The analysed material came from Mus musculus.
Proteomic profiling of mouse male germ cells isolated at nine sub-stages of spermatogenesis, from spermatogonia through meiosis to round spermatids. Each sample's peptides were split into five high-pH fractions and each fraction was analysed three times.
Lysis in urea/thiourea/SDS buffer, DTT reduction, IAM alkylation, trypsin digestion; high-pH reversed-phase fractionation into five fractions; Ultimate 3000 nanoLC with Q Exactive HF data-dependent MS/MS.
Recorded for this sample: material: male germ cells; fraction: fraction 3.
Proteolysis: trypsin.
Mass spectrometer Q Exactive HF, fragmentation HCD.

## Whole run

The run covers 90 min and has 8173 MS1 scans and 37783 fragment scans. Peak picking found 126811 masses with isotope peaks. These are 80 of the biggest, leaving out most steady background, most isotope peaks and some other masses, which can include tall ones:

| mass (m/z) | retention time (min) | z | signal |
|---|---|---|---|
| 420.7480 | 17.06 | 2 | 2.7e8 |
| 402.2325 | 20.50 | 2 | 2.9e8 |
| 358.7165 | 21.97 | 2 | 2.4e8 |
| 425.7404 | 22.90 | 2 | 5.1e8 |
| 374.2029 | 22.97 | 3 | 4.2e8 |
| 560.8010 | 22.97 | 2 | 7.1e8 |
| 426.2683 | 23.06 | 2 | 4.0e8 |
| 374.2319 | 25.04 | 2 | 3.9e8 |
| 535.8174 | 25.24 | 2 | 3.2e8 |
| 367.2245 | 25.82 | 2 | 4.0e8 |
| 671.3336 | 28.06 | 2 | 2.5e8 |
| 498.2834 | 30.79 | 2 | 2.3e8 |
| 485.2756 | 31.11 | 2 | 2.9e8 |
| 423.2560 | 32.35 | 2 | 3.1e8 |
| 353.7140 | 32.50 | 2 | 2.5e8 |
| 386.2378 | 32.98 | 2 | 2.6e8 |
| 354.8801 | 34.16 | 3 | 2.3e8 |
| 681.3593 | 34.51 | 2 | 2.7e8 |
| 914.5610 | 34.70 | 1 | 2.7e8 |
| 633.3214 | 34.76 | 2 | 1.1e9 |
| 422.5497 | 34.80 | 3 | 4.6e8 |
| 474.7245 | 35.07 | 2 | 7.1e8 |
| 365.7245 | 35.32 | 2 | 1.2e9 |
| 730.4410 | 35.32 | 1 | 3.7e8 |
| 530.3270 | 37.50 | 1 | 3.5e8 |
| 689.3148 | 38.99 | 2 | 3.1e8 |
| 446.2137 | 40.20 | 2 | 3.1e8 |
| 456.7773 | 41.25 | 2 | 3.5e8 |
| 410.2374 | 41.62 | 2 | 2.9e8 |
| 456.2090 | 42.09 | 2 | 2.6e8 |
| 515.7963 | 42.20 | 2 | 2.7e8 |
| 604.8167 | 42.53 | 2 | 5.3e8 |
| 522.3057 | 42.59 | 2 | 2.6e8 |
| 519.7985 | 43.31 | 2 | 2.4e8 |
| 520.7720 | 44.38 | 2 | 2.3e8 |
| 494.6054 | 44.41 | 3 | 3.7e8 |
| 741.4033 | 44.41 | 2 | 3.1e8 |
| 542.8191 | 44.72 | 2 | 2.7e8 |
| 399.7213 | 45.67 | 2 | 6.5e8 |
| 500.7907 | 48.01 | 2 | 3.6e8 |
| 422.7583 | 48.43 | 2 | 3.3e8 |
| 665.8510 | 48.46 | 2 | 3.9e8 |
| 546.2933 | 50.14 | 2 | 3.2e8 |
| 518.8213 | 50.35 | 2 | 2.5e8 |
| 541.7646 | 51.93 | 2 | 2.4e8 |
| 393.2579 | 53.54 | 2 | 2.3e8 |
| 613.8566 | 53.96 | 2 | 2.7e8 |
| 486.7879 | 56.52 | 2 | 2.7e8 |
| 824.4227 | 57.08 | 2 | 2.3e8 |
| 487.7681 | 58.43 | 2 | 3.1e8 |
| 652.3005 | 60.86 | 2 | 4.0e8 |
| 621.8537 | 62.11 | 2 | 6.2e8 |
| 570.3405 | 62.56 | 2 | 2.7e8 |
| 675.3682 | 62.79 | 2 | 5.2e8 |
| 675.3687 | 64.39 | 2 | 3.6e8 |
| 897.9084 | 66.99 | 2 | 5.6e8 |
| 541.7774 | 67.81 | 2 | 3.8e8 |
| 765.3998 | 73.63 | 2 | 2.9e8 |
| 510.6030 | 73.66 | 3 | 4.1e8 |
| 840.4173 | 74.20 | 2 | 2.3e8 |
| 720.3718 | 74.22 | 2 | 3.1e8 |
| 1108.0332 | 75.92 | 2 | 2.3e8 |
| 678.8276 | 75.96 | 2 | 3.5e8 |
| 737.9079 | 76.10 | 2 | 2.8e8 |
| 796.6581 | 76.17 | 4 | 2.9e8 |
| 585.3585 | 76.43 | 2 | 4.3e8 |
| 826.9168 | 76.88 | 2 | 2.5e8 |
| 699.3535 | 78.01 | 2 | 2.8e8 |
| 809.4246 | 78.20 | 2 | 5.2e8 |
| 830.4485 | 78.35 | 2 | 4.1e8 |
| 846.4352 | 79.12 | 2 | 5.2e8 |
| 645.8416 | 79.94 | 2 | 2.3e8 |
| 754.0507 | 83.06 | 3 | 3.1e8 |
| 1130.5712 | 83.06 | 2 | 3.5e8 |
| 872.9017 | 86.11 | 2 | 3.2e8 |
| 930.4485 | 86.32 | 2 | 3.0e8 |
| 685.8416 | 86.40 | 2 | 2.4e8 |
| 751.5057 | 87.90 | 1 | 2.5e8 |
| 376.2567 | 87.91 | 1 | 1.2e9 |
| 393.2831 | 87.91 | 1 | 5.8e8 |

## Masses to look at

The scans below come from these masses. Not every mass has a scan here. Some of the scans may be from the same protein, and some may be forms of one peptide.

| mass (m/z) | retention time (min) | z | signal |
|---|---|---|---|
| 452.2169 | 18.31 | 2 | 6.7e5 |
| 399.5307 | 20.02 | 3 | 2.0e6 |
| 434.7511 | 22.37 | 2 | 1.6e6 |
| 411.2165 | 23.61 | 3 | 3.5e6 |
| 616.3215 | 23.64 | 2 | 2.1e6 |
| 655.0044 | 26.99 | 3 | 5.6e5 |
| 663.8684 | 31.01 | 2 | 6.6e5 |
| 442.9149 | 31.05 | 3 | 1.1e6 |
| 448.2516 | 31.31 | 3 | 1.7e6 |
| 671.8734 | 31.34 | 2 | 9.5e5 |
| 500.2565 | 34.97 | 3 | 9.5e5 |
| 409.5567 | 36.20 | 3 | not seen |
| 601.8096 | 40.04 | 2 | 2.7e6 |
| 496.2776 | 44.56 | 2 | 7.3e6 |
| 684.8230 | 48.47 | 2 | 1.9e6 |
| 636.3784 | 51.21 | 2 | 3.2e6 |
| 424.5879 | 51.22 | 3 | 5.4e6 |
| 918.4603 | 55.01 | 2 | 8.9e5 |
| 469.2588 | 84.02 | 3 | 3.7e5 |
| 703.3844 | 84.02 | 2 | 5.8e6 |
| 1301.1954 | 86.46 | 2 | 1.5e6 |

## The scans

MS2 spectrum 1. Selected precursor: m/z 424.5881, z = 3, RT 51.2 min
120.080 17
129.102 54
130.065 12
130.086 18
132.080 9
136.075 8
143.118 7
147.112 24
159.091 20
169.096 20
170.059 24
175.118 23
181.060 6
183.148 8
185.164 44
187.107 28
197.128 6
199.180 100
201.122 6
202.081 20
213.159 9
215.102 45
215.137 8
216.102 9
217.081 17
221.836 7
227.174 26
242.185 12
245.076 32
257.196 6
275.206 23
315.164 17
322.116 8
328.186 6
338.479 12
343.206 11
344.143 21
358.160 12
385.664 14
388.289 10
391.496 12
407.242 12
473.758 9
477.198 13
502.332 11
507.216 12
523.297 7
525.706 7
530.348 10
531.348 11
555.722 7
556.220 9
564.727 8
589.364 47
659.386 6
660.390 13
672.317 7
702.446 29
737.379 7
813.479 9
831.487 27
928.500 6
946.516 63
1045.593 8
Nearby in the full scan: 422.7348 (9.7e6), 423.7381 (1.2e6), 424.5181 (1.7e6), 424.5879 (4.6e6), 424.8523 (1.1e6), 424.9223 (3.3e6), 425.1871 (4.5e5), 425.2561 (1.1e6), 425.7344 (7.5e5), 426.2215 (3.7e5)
Best hit: IIVDELSNLKK
Probability: 0.99
Could also be: -
Protein: Asnsd1 upstream reading frame (Asdurf, A0A494BB10)
Peak annotations:
mz,ion
129.102,y1-H2O
130.086,y1-NH3
147.112,y1
199.180,a2
227.174,b2
257.196,y2-H2O
275.206,y2
315.164,internal LSN
328.186,internal IVD
344.143,internal VDE
358.160,internal DEL
388.289,y3
407.242,y7-H2O²⁺
473.758,y8²⁺
502.332,y4
523.297,y9²⁺
589.364,y5
702.446,y6
813.479,y7-H2O
831.487,y7
928.500,y8-H2O
946.516,y8
1045.593,y9

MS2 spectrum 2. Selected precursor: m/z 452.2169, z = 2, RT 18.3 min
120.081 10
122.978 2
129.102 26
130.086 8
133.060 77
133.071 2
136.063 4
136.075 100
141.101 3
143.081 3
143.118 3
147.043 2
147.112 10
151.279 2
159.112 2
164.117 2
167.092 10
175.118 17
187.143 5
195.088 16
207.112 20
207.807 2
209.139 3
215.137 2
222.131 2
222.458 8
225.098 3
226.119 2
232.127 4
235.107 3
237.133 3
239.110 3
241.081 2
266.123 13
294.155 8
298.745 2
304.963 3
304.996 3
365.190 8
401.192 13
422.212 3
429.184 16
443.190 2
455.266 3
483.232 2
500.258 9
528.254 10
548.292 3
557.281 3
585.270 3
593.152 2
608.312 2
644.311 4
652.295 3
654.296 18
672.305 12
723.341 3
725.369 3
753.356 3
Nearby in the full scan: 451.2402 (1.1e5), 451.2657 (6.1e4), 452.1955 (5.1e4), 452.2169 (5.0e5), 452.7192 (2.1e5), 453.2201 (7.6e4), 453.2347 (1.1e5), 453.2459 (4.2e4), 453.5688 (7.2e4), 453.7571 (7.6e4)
Best hit: YAGHVGSVN
Probability: 0.99
Could also be: -
Protein: WD repeat-containing protein 37 (Wdr37, Q8CBE3)
Peak annotations:
mz,ion
133.060,y1
136.075,immonium Y
167.092,internal GH-CO
195.088,internal GH
207.112,a2
209.139,internal HV-CO
232.127,y2
235.107,b2
237.133,internal HV
266.123,internal AGH
294.155,internal GHV
365.190,internal AGHV
401.192,a4
429.184,b4
500.258,a5
528.254,b5
557.281,a6
585.270,b6
644.311,a7
652.295,y7-NH3
654.296,b7-H2O
672.305,b7
723.341,y8-NH3
753.356,b8-H2O

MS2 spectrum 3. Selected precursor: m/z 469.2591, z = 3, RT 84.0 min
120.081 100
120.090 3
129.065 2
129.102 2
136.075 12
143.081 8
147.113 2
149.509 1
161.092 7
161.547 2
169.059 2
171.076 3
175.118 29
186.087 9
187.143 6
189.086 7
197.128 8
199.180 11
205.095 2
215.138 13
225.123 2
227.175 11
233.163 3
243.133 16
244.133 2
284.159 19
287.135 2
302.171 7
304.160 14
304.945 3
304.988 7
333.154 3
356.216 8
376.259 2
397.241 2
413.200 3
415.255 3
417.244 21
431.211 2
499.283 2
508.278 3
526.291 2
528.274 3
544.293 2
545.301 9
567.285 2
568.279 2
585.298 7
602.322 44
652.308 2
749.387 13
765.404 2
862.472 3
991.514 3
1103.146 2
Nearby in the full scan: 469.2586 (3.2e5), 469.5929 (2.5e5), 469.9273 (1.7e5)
Best hit: STLLELFGQIER
Probability: 0.99
Could also be: -
Protein: WD repeat-containing protein 37 (Wdr37, Q8CBE3)
Peak annotations:
mz,ion
120.081,immonium F
161.092,a2
171.076,b2-H2O
175.118,y1
186.087,internal GQ
187.143,internal TL-CO
189.086,b2
197.128,internal TL-H2O
199.180,internal LL-CO
205.095,internal FG
215.138,internal TL
225.123,internal LE-H2O
227.175,internal LL
243.133,internal LE
284.159,b3-H2O
287.135,y2-NH3
302.171,b3
304.160,y2
333.154,internal FGQ
356.216,internal LLE
397.241,b4-H2O
415.255,b4
417.244,y3
528.274,y4-NH3
544.293,b5
545.301,y4
585.298,y5-NH3
602.322,y5
749.387,y6
862.472,y7
991.514,y8

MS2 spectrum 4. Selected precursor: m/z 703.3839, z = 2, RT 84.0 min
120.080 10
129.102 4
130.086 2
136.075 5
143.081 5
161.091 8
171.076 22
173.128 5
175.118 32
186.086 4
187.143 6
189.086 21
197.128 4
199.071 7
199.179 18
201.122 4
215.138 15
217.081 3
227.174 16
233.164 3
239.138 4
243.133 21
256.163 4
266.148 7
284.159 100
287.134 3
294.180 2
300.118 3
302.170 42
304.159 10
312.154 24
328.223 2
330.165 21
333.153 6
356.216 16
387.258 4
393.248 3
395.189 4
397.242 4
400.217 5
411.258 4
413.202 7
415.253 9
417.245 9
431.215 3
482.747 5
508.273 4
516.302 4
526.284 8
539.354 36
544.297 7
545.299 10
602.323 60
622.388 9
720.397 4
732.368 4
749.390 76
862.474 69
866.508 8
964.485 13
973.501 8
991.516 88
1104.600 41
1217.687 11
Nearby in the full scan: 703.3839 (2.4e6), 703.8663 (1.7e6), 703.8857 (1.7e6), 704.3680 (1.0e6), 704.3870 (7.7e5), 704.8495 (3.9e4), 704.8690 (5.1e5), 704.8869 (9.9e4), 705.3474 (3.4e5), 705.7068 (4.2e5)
Same neutral mass as scan 3, at another charge and at about the same time. Recurring here: scan 3's y1, y2, y3, y4, y5, y6, y7 and y8.
Best hit: STLLELFGQIER
Probability: 0.99
Could also be: -
Protein: WD repeat-containing protein 37 (Wdr37, Q8CBE3)
Peak annotations:
mz,ion
120.080,immonium F
161.091,a2
171.076,b2-H2O
175.118,y1
186.086,internal GQ
187.143,internal TL-CO
189.086,b2
197.128,internal TL-H2O
199.179,internal LL-CO
215.138,internal TL
227.174,internal LL
243.133,internal LE
284.159,b3-H2O
287.134,y2-NH3
302.170,b3
304.159,y2
328.223,internal TLL
333.153,internal FGQ
356.216,internal LLE
387.258,a4
397.242,b4-H2O
400.217,y3-NH3
415.253,b4
417.245,y3
516.302,a5
526.284,b5-H2O
544.297,b5
545.299,y4
602.323,y5
732.368,y6-NH3
749.390,y6
862.474,y7
973.501,y8-H2O
991.516,y8
1104.600,y9
1217.687,y10

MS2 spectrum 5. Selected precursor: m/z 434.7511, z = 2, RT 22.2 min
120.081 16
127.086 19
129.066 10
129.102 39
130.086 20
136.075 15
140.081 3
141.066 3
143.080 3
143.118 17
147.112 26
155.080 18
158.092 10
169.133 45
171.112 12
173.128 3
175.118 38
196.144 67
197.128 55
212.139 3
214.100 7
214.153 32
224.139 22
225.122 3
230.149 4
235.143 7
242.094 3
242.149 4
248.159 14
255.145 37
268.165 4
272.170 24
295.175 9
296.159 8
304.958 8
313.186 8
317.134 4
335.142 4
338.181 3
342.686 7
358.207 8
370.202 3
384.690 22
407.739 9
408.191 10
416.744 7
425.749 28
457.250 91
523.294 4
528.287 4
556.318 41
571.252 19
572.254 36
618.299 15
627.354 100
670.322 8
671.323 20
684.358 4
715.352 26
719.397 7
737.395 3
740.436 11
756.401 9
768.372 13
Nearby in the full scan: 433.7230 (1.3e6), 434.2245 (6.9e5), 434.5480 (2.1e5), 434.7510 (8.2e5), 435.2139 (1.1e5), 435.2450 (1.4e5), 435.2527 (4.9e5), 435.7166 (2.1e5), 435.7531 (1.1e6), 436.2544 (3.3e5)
Best hit: QLAVGQPR
Probability: 0.99
Could also be: -
Protein: Snf2-related CREBBP activator protein (Srcap, A0A087WQ44)
Peak annotations:
mz,ion
143.118,internal AV-CO
158.092,y1-NH3
171.112,internal AV
175.118,y1
214.153,a2
224.139,b2-H2O
225.122,b2-NH3
242.149,b2
255.145,y2-NH3
272.170,y2
295.175,b3-H2O
296.159,b3-NH3
313.186,b3
425.749,precursor-H2O²⁺
457.250,y4
556.318,y5
627.354,y6
740.436,y7

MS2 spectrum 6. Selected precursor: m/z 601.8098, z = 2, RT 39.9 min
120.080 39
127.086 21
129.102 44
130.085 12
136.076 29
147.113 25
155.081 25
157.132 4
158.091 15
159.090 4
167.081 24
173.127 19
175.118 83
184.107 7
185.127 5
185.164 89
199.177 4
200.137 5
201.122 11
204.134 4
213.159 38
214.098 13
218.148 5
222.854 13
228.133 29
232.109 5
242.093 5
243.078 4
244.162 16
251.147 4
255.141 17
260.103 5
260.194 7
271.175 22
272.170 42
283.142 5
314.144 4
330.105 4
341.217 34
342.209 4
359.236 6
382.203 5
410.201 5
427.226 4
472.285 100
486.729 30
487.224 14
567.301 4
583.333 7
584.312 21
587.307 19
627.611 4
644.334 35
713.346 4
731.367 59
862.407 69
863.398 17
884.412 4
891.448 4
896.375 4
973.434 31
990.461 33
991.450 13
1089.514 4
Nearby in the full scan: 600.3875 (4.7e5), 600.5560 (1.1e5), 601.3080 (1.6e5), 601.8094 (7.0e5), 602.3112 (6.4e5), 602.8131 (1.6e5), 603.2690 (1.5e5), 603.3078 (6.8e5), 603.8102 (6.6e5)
Best hit: IVQMSGN[+0.9840]SLPR
Probability: 0.99
Could also be: -
Protein: SAFB-like transcription modulator (Sltm, Q8CH25)
Peak annotations:
mz,ion
158.091,y1-NH3
173.127,internal SL-CO
175.118,y1
185.164,a2
200.137,internal VQ-CO
201.122,internal SL
213.159,b2
228.133,internal VQ
232.109,internal QM-CO
255.141,y2-NH3
260.103,internal QM
272.170,y2
341.217,b3
472.285,y4
486.729,y9-H2O²⁺
487.224,y9-NH3²⁺
587.307,y5
644.334,y6
731.367,y7
862.407,y8
973.434,y9-NH3
990.461,y9

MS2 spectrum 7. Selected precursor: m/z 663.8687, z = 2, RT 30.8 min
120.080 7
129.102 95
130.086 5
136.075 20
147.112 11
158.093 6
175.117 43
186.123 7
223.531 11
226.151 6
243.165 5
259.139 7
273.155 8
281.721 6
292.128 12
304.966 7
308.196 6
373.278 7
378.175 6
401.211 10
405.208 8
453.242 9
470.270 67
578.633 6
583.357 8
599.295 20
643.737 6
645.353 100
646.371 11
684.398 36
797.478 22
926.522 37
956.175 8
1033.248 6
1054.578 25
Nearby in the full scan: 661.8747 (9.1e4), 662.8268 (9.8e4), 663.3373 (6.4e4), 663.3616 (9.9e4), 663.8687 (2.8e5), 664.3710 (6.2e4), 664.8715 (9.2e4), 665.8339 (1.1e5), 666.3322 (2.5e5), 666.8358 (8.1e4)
Best hit: SGKQEITLPPTR
Probability: 0.99
Could also be: -
Protein: Cell surface glycoprotein MUC18 (Mcam, Q8R2Y2)
Peak annotations:
mz,ion
158.093,y1-NH3
175.117,y1
186.123,internal GK
259.139,y2-NH3
273.155,b3
308.196,internal LPP
401.211,b4
453.242,y4-NH3
470.270,y4
583.357,y5
684.398,y6
797.478,y7
926.522,y8
1054.578,y9

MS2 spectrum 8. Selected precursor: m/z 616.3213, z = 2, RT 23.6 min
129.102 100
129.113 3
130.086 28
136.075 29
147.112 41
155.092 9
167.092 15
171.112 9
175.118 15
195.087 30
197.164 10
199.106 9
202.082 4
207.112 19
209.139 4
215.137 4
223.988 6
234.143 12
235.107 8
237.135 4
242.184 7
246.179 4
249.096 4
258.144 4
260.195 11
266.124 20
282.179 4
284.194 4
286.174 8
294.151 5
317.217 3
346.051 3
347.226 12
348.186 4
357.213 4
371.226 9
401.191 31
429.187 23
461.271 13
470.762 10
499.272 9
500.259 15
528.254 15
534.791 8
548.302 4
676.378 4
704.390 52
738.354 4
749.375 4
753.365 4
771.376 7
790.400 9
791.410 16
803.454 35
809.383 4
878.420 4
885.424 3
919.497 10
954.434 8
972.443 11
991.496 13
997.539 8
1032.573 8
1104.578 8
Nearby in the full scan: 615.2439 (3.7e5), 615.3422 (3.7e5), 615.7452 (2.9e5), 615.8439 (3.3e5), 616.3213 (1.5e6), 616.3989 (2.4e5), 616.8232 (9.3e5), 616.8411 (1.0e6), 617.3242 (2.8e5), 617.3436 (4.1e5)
Relative to scan 2, the neutral mass is about 328.21 Da heavier. The peaks in common include that scan's b2, b4 and b5. Moved by the same mass: scan 2's y1 to 461.271 (y4 here).
Best hit: YAGHVGSVNSIK
Probability: 0.99
Could also be: -
Protein: WD repeat-containing protein 37 (Wdr37, Q8CBE3)
Peak annotations:
mz,ion
129.102,y1-H2O
130.086,y1-NH3
136.075,immonium Y
147.112,y1
167.092,internal GH-CO
195.087,internal GH
202.082,internal NS
207.112,a2
209.139,internal HV-CO
235.107,b2
237.135,internal HV
242.184,y2-H2O
260.195,y2
266.124,internal AGH
347.226,y3
401.191,a4
429.187,b4
461.271,y4
470.762,y9²⁺
499.272,y10²⁺
500.259,a5
528.254,b5
534.791,y11²⁺
704.390,y7
753.365,b8-H2O
771.376,b8
803.454,y8
885.424,b9
954.434,b10-H2O
972.443,b10
997.539,y10

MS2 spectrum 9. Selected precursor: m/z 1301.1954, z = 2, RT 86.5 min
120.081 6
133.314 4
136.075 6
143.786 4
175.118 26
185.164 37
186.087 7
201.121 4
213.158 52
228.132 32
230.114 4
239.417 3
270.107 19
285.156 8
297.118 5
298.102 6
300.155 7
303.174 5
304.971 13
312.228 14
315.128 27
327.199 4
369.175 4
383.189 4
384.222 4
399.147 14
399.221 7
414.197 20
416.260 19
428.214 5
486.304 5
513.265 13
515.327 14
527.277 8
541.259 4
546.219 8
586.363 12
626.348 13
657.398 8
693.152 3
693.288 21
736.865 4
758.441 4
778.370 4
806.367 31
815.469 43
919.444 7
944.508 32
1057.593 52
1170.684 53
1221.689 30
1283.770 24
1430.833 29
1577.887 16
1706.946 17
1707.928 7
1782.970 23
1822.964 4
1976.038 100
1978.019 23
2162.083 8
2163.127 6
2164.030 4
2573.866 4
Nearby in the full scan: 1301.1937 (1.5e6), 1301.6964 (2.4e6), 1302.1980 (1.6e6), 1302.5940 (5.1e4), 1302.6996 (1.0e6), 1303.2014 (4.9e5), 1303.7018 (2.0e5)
Best hit: IVVQGEPGDEFFIILEGTAAVLQR
Probability: 0.99
Could also be: -
Protein: cAMP-dependent protein kinase type I-alpha regulatory subunit (Prkar1a, Q9DBC7)
Peak annotations:
mz,ion
120.081,immonium F
175.118,y1
185.164,a2
186.087,internal QG
213.158,b2
228.132,internal VQ
230.114,internal GTA
270.107,internal PGD
285.156,internal VQG
297.118,internal QGE-H2O
300.155,internal LEG
303.174,y2
312.228,b3
315.128,internal QGE
327.199,internal VVQ
384.222,internal VVQG
399.147,internal EPGD
414.197,internal VQGE
416.260,y3
515.327,y4
546.219,internal PGDEF
586.363,y5
626.348,b6
657.398,y6
693.288,internal PGDEFF
758.441,y7
815.469,y8
944.508,y9
1057.593,y10
1170.684,y11
1283.770,y12
1430.833,y13
1577.887,y14
1706.946,y15
1976.038,y18
2162.083,y20

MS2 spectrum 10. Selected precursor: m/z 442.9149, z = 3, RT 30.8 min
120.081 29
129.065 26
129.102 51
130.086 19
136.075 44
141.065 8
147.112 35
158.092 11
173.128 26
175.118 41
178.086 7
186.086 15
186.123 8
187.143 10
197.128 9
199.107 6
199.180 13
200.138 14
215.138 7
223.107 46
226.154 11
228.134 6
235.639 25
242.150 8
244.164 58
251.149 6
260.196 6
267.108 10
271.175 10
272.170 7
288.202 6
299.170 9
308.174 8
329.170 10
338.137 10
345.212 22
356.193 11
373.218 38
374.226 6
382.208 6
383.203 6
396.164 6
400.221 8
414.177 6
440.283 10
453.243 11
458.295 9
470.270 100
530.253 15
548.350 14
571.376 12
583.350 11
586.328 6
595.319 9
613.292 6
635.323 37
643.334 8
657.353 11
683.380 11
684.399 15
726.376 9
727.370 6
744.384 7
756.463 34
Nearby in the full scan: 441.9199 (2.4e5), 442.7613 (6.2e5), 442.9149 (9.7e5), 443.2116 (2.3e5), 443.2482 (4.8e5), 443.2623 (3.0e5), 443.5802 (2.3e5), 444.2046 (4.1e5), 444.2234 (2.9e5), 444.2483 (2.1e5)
The same neutral mass as scan 7, in a different charge state and at about the same time. Shared peaks include that scan's y1, y4, y5 and y6.
Best hit: SGKQEITLPPTR
Probability: 0.99
Could also be: -
Protein: Cell surface glycoprotein MUC18 (Mcam, Q8R2Y2)
Peak annotations:
mz,ion
158.092,y1-NH3
175.118,y1
235.639,y4²⁺
356.193,y3-NH3
373.218,y3
383.203,b4-H2O
453.243,y4-NH3
470.270,y4
530.253,b5
583.350,y5
643.334,b6
684.399,y6
726.376,b7-H2O
744.384,b7
Likely interfering peptide: GAGGALLTPK, 2+, precursor 442.76. Ions: b2 129.065, y1 147.112, b3 186.086, y2 244.164, y3 345.212, y4 458.295, y5 571.376

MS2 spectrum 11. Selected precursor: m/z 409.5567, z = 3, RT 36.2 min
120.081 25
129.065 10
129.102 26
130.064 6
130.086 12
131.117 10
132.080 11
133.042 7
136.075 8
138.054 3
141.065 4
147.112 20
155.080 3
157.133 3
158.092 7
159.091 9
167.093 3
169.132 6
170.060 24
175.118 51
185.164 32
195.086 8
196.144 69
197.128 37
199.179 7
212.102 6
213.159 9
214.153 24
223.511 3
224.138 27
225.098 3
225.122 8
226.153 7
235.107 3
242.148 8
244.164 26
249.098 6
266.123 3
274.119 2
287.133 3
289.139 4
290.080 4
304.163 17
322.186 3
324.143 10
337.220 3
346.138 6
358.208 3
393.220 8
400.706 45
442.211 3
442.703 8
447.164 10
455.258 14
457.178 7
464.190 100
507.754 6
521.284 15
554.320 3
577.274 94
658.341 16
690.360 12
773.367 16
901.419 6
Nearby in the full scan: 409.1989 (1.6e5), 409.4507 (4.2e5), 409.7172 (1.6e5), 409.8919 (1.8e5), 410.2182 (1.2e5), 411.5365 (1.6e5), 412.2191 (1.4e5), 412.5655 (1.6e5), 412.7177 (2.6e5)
Best hit: LVLQDHQAFR
Probability: 0.99
Could also be: -
Protein: Snf2-related CREBBP activator protein (Srcap, A0A087WQ44)
Peak annotations:
mz,ion
120.081,immonium F
158.092,y1-NH3
175.118,y1
185.164,a2
213.159,b2
322.186,y2
393.220,y3
442.211,y7-H2O²⁺
442.703,y7-NH3²⁺
507.754,y8²⁺
521.284,y4
658.341,y5
773.367,y6
901.419,y7

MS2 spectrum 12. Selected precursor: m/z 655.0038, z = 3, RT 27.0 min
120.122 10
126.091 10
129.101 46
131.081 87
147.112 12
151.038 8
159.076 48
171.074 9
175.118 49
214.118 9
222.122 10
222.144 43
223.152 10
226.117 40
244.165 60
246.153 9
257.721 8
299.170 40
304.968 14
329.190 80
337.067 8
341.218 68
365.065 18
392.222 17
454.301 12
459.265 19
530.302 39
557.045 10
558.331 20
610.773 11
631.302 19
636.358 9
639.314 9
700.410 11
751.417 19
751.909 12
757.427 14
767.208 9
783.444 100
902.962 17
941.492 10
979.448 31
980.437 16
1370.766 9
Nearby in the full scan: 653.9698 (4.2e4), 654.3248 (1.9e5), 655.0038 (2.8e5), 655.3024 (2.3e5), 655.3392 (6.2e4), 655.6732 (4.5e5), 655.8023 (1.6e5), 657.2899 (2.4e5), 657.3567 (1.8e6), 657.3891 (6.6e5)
Best hit: SATSDIRPGHSAPQVVQGR
Probability: 0.90
Could also be: -
Protein: NHS-like protein 2 (Nhsl2, B1AXH1)
Peak annotations:
mz,ion
131.081,a2
159.076,b2
175.118,y1
392.222,y7²⁺
459.265,y4
558.331,y5
639.314,b13²⁺
751.417,y14²⁺
783.444,y7
902.962,y17²⁺

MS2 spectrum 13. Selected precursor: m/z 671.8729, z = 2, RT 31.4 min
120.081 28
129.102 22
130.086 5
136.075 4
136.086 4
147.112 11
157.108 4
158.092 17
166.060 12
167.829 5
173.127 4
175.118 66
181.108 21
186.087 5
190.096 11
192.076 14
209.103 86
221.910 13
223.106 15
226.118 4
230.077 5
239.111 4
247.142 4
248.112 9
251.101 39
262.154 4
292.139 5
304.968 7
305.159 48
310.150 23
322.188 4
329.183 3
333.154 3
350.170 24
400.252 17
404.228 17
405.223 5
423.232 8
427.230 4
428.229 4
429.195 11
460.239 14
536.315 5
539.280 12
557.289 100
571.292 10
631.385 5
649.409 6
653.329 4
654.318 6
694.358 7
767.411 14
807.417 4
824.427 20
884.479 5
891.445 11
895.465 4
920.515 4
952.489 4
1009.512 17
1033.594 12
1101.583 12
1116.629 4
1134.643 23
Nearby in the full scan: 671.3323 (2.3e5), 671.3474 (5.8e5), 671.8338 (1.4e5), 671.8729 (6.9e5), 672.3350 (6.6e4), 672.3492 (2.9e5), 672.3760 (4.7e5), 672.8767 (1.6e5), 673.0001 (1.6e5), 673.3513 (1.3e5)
Best hit: AHTLILHPPSEK
Probability: 0.99
Could also be: -
Protein: Endoplasmic reticulum transmembrane helix translocase (Atp13a1, Q9EPE9)
Peak annotations:
mz,ion
129.102,y1-H2O
130.086,y1-NH3
147.112,y1
181.108,a2
209.103,b2
239.111,internal HT
292.139,b3-H2O
310.150,b3
404.228,y7²⁺
405.223,b4-H2O
423.232,b4
460.239,y4
536.315,b5
539.280,y5-H2O
557.289,y5
631.385,b6-H2O
649.409,b6
694.358,y6
920.515,y8
1033.594,y9
1116.629,y10-H2O
1134.643,y10
Likely interfering peptide: FGQGGAGPVGGQGPR, 2+, precursor 671.33. Ions: y1 175.118, b3 333.154, y6 571.292, y8 767.411, y10 895.465, y11 952.489, y12 1009.512

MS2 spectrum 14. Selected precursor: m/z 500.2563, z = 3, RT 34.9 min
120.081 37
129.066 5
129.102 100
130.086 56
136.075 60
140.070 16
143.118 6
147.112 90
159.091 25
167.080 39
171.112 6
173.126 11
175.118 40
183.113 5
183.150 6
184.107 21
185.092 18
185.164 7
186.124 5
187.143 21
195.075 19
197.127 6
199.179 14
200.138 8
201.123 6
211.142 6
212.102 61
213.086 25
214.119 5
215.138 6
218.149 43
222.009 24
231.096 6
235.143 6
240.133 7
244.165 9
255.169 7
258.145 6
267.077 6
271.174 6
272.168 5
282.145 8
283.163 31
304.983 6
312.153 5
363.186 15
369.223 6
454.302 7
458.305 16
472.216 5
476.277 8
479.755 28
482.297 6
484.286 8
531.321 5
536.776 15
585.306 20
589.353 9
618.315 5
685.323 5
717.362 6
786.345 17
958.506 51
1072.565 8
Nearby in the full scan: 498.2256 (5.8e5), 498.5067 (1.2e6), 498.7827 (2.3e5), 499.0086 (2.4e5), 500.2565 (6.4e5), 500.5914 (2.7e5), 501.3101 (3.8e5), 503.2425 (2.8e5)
Best hit: ETVPNPSRPTSWK
Probability: 0.99
Could also be: -
Protein: SAFB-like transcription modulator (Sltm, Q8CH25)
Peak annotations:
mz,ion
129.102,y1-H2O
130.086,y1-NH3
147.112,y1
159.091,immonium W
213.086,b2-H2O
231.096,b2
312.153,b3-H2O
472.216,internal PTSW
479.755,y8²⁺
536.776,y9²⁺
585.306,y10²⁺
618.315,y5
958.506,y8
1072.565,y9

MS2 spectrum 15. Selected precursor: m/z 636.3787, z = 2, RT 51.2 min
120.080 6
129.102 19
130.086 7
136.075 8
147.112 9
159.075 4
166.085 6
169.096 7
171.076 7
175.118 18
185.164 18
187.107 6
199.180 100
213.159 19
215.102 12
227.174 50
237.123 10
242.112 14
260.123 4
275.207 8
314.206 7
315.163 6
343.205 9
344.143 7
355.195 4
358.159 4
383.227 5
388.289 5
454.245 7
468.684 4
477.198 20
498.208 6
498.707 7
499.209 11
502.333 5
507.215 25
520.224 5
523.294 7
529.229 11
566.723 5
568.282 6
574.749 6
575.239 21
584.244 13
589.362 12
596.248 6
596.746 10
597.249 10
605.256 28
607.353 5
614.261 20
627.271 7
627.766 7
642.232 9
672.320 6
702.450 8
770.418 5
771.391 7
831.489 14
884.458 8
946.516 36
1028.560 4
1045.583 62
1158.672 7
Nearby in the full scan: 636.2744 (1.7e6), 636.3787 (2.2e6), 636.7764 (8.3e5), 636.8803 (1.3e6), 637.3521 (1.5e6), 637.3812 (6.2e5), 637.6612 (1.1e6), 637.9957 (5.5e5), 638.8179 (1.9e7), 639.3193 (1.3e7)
Same neutral mass as scan 1, at another charge and at about the same time. Shared peaks include scan 1's y3, y4, y5, y6, y7, y8, y9 and y9²⁺.
Best hit: IIVDELSNLKK
Probability: 0.99
Could also be: -
Protein: Asnsd1 upstream reading frame (Asdurf, A0A494BB10)
Peak annotations:
mz,ion
129.102,y1-H2O
130.086,y1-NH3
147.112,y1
185.164,internal IV-CO
187.107,internal VD-CO
199.180,a2
213.159,internal IV
215.102,internal VD
227.174,b2
275.207,y2
315.163,internal LSN
344.143,internal VDE
358.159,internal DEL
388.289,y3
502.333,y4
523.294,y9²⁺
589.362,y5
702.450,y6
770.418,b7
831.489,y7
884.458,b8
946.516,y8
1028.560,y9-NH3
1045.583,y9
1158.672,y10

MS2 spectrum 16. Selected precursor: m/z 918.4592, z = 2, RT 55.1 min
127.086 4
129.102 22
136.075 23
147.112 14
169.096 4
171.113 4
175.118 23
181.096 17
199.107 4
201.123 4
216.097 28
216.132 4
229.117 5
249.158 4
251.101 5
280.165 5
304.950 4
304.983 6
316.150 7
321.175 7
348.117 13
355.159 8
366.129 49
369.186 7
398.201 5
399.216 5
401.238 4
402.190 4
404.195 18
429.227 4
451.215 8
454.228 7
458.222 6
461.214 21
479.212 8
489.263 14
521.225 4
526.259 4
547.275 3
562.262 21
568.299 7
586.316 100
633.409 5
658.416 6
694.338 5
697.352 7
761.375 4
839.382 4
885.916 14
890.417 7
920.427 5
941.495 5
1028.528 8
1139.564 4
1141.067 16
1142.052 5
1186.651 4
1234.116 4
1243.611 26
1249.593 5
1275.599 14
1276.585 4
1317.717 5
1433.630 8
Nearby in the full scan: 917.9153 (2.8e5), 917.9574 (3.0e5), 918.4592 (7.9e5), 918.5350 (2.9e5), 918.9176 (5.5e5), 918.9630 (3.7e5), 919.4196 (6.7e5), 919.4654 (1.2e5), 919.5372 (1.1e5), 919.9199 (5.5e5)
Best hit: YSDLLSQSLNQPPASSK via the M+1 peak
Probability: 0.99
Could also be: -
Protein: Snf2-related CREBBP activator protein (Srcap, A0A087WQ44)
Peak annotations:
mz,ion
129.102,y1-H2O
136.075,immonium Y
147.112,y1
169.096,internal PA
201.123,internal LS
216.097,internal SQ
216.132,y2-H2O
229.117,internal DL
251.101,b2
316.150,internal SDL
321.175,y3
348.117,b3-H2O
366.129,b3
451.215,a4
479.212,b4
489.263,y5
568.299,y6-H2O
586.316,y6
697.352,y7-NH3
941.495,y9
1028.528,y10
1139.564,y11-NH3
1243.611,y12
1249.593,b11

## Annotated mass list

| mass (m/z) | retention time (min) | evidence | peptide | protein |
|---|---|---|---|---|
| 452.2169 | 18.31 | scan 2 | YAGHVGSVN | Wdr37 |
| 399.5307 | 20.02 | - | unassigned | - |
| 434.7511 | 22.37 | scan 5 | QLAVGQPR | Srcap |
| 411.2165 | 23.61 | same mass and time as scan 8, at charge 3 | YAGHVGSVNSIK | Wdr37 |
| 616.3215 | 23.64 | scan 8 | YAGHVGSVNSIK | Wdr37 |
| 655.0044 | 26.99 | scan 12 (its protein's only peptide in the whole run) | SATSDIRPGHSAPQVVQGR | Nhsl2 (rests on one peptide) |
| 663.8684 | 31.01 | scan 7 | SGKQEITLPPTR | Mcam |
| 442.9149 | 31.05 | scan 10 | SGKQEITLPPTR | Mcam |
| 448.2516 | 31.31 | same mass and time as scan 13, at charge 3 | AHTLILHPPSEK | Atp13a1 |
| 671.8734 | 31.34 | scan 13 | AHTLILHPPSEK | Atp13a1 |
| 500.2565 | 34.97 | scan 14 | ETVPNPSRPTSWK | Sltm |
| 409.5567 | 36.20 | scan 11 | LVLQDHQAFR | Srcap |
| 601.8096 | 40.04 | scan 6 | IVQMSGN[+0.9840]SLPR | Sltm |
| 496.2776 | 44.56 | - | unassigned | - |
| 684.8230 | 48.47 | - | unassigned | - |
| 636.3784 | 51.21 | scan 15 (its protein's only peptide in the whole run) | IIVDELSNLKK | Asdurf (rests on one peptide) |
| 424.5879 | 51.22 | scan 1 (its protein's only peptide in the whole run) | IIVDELSNLKK | Asdurf (rests on one peptide) |
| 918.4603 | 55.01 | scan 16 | YSDLLSQSLNQPPASSK via the M+1 peak | Srcap |
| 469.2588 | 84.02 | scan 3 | STLLELFGQIER | Wdr37 |
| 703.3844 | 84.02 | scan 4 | STLLELFGQIER | Wdr37 |
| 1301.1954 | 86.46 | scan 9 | IVVQGEPGDEFFIILEGTAAVLQR | Prkar1a |

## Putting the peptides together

- Scans 2, 3, 4 and 8: 3 peptides of WD repeat-containing protein 37 (Wdr37, Q8CBE3). These scans cover residues 56-67 and 195-206 of its 496 residues.
- Scans 5, 11 and 16: 3 peptides of Snf2-related CREBBP activator protein (Srcap, A0A087WQ44). These scans cover residues 243-259, 739-748 and 1237-1244 of its 3271 residues.
- Scans 6 and 14: 2 peptides of SAFB-like transcription modulator (Sltm, Q8CH25). These scans cover residues 869-881 and 1004-1014 of its 1031 residues.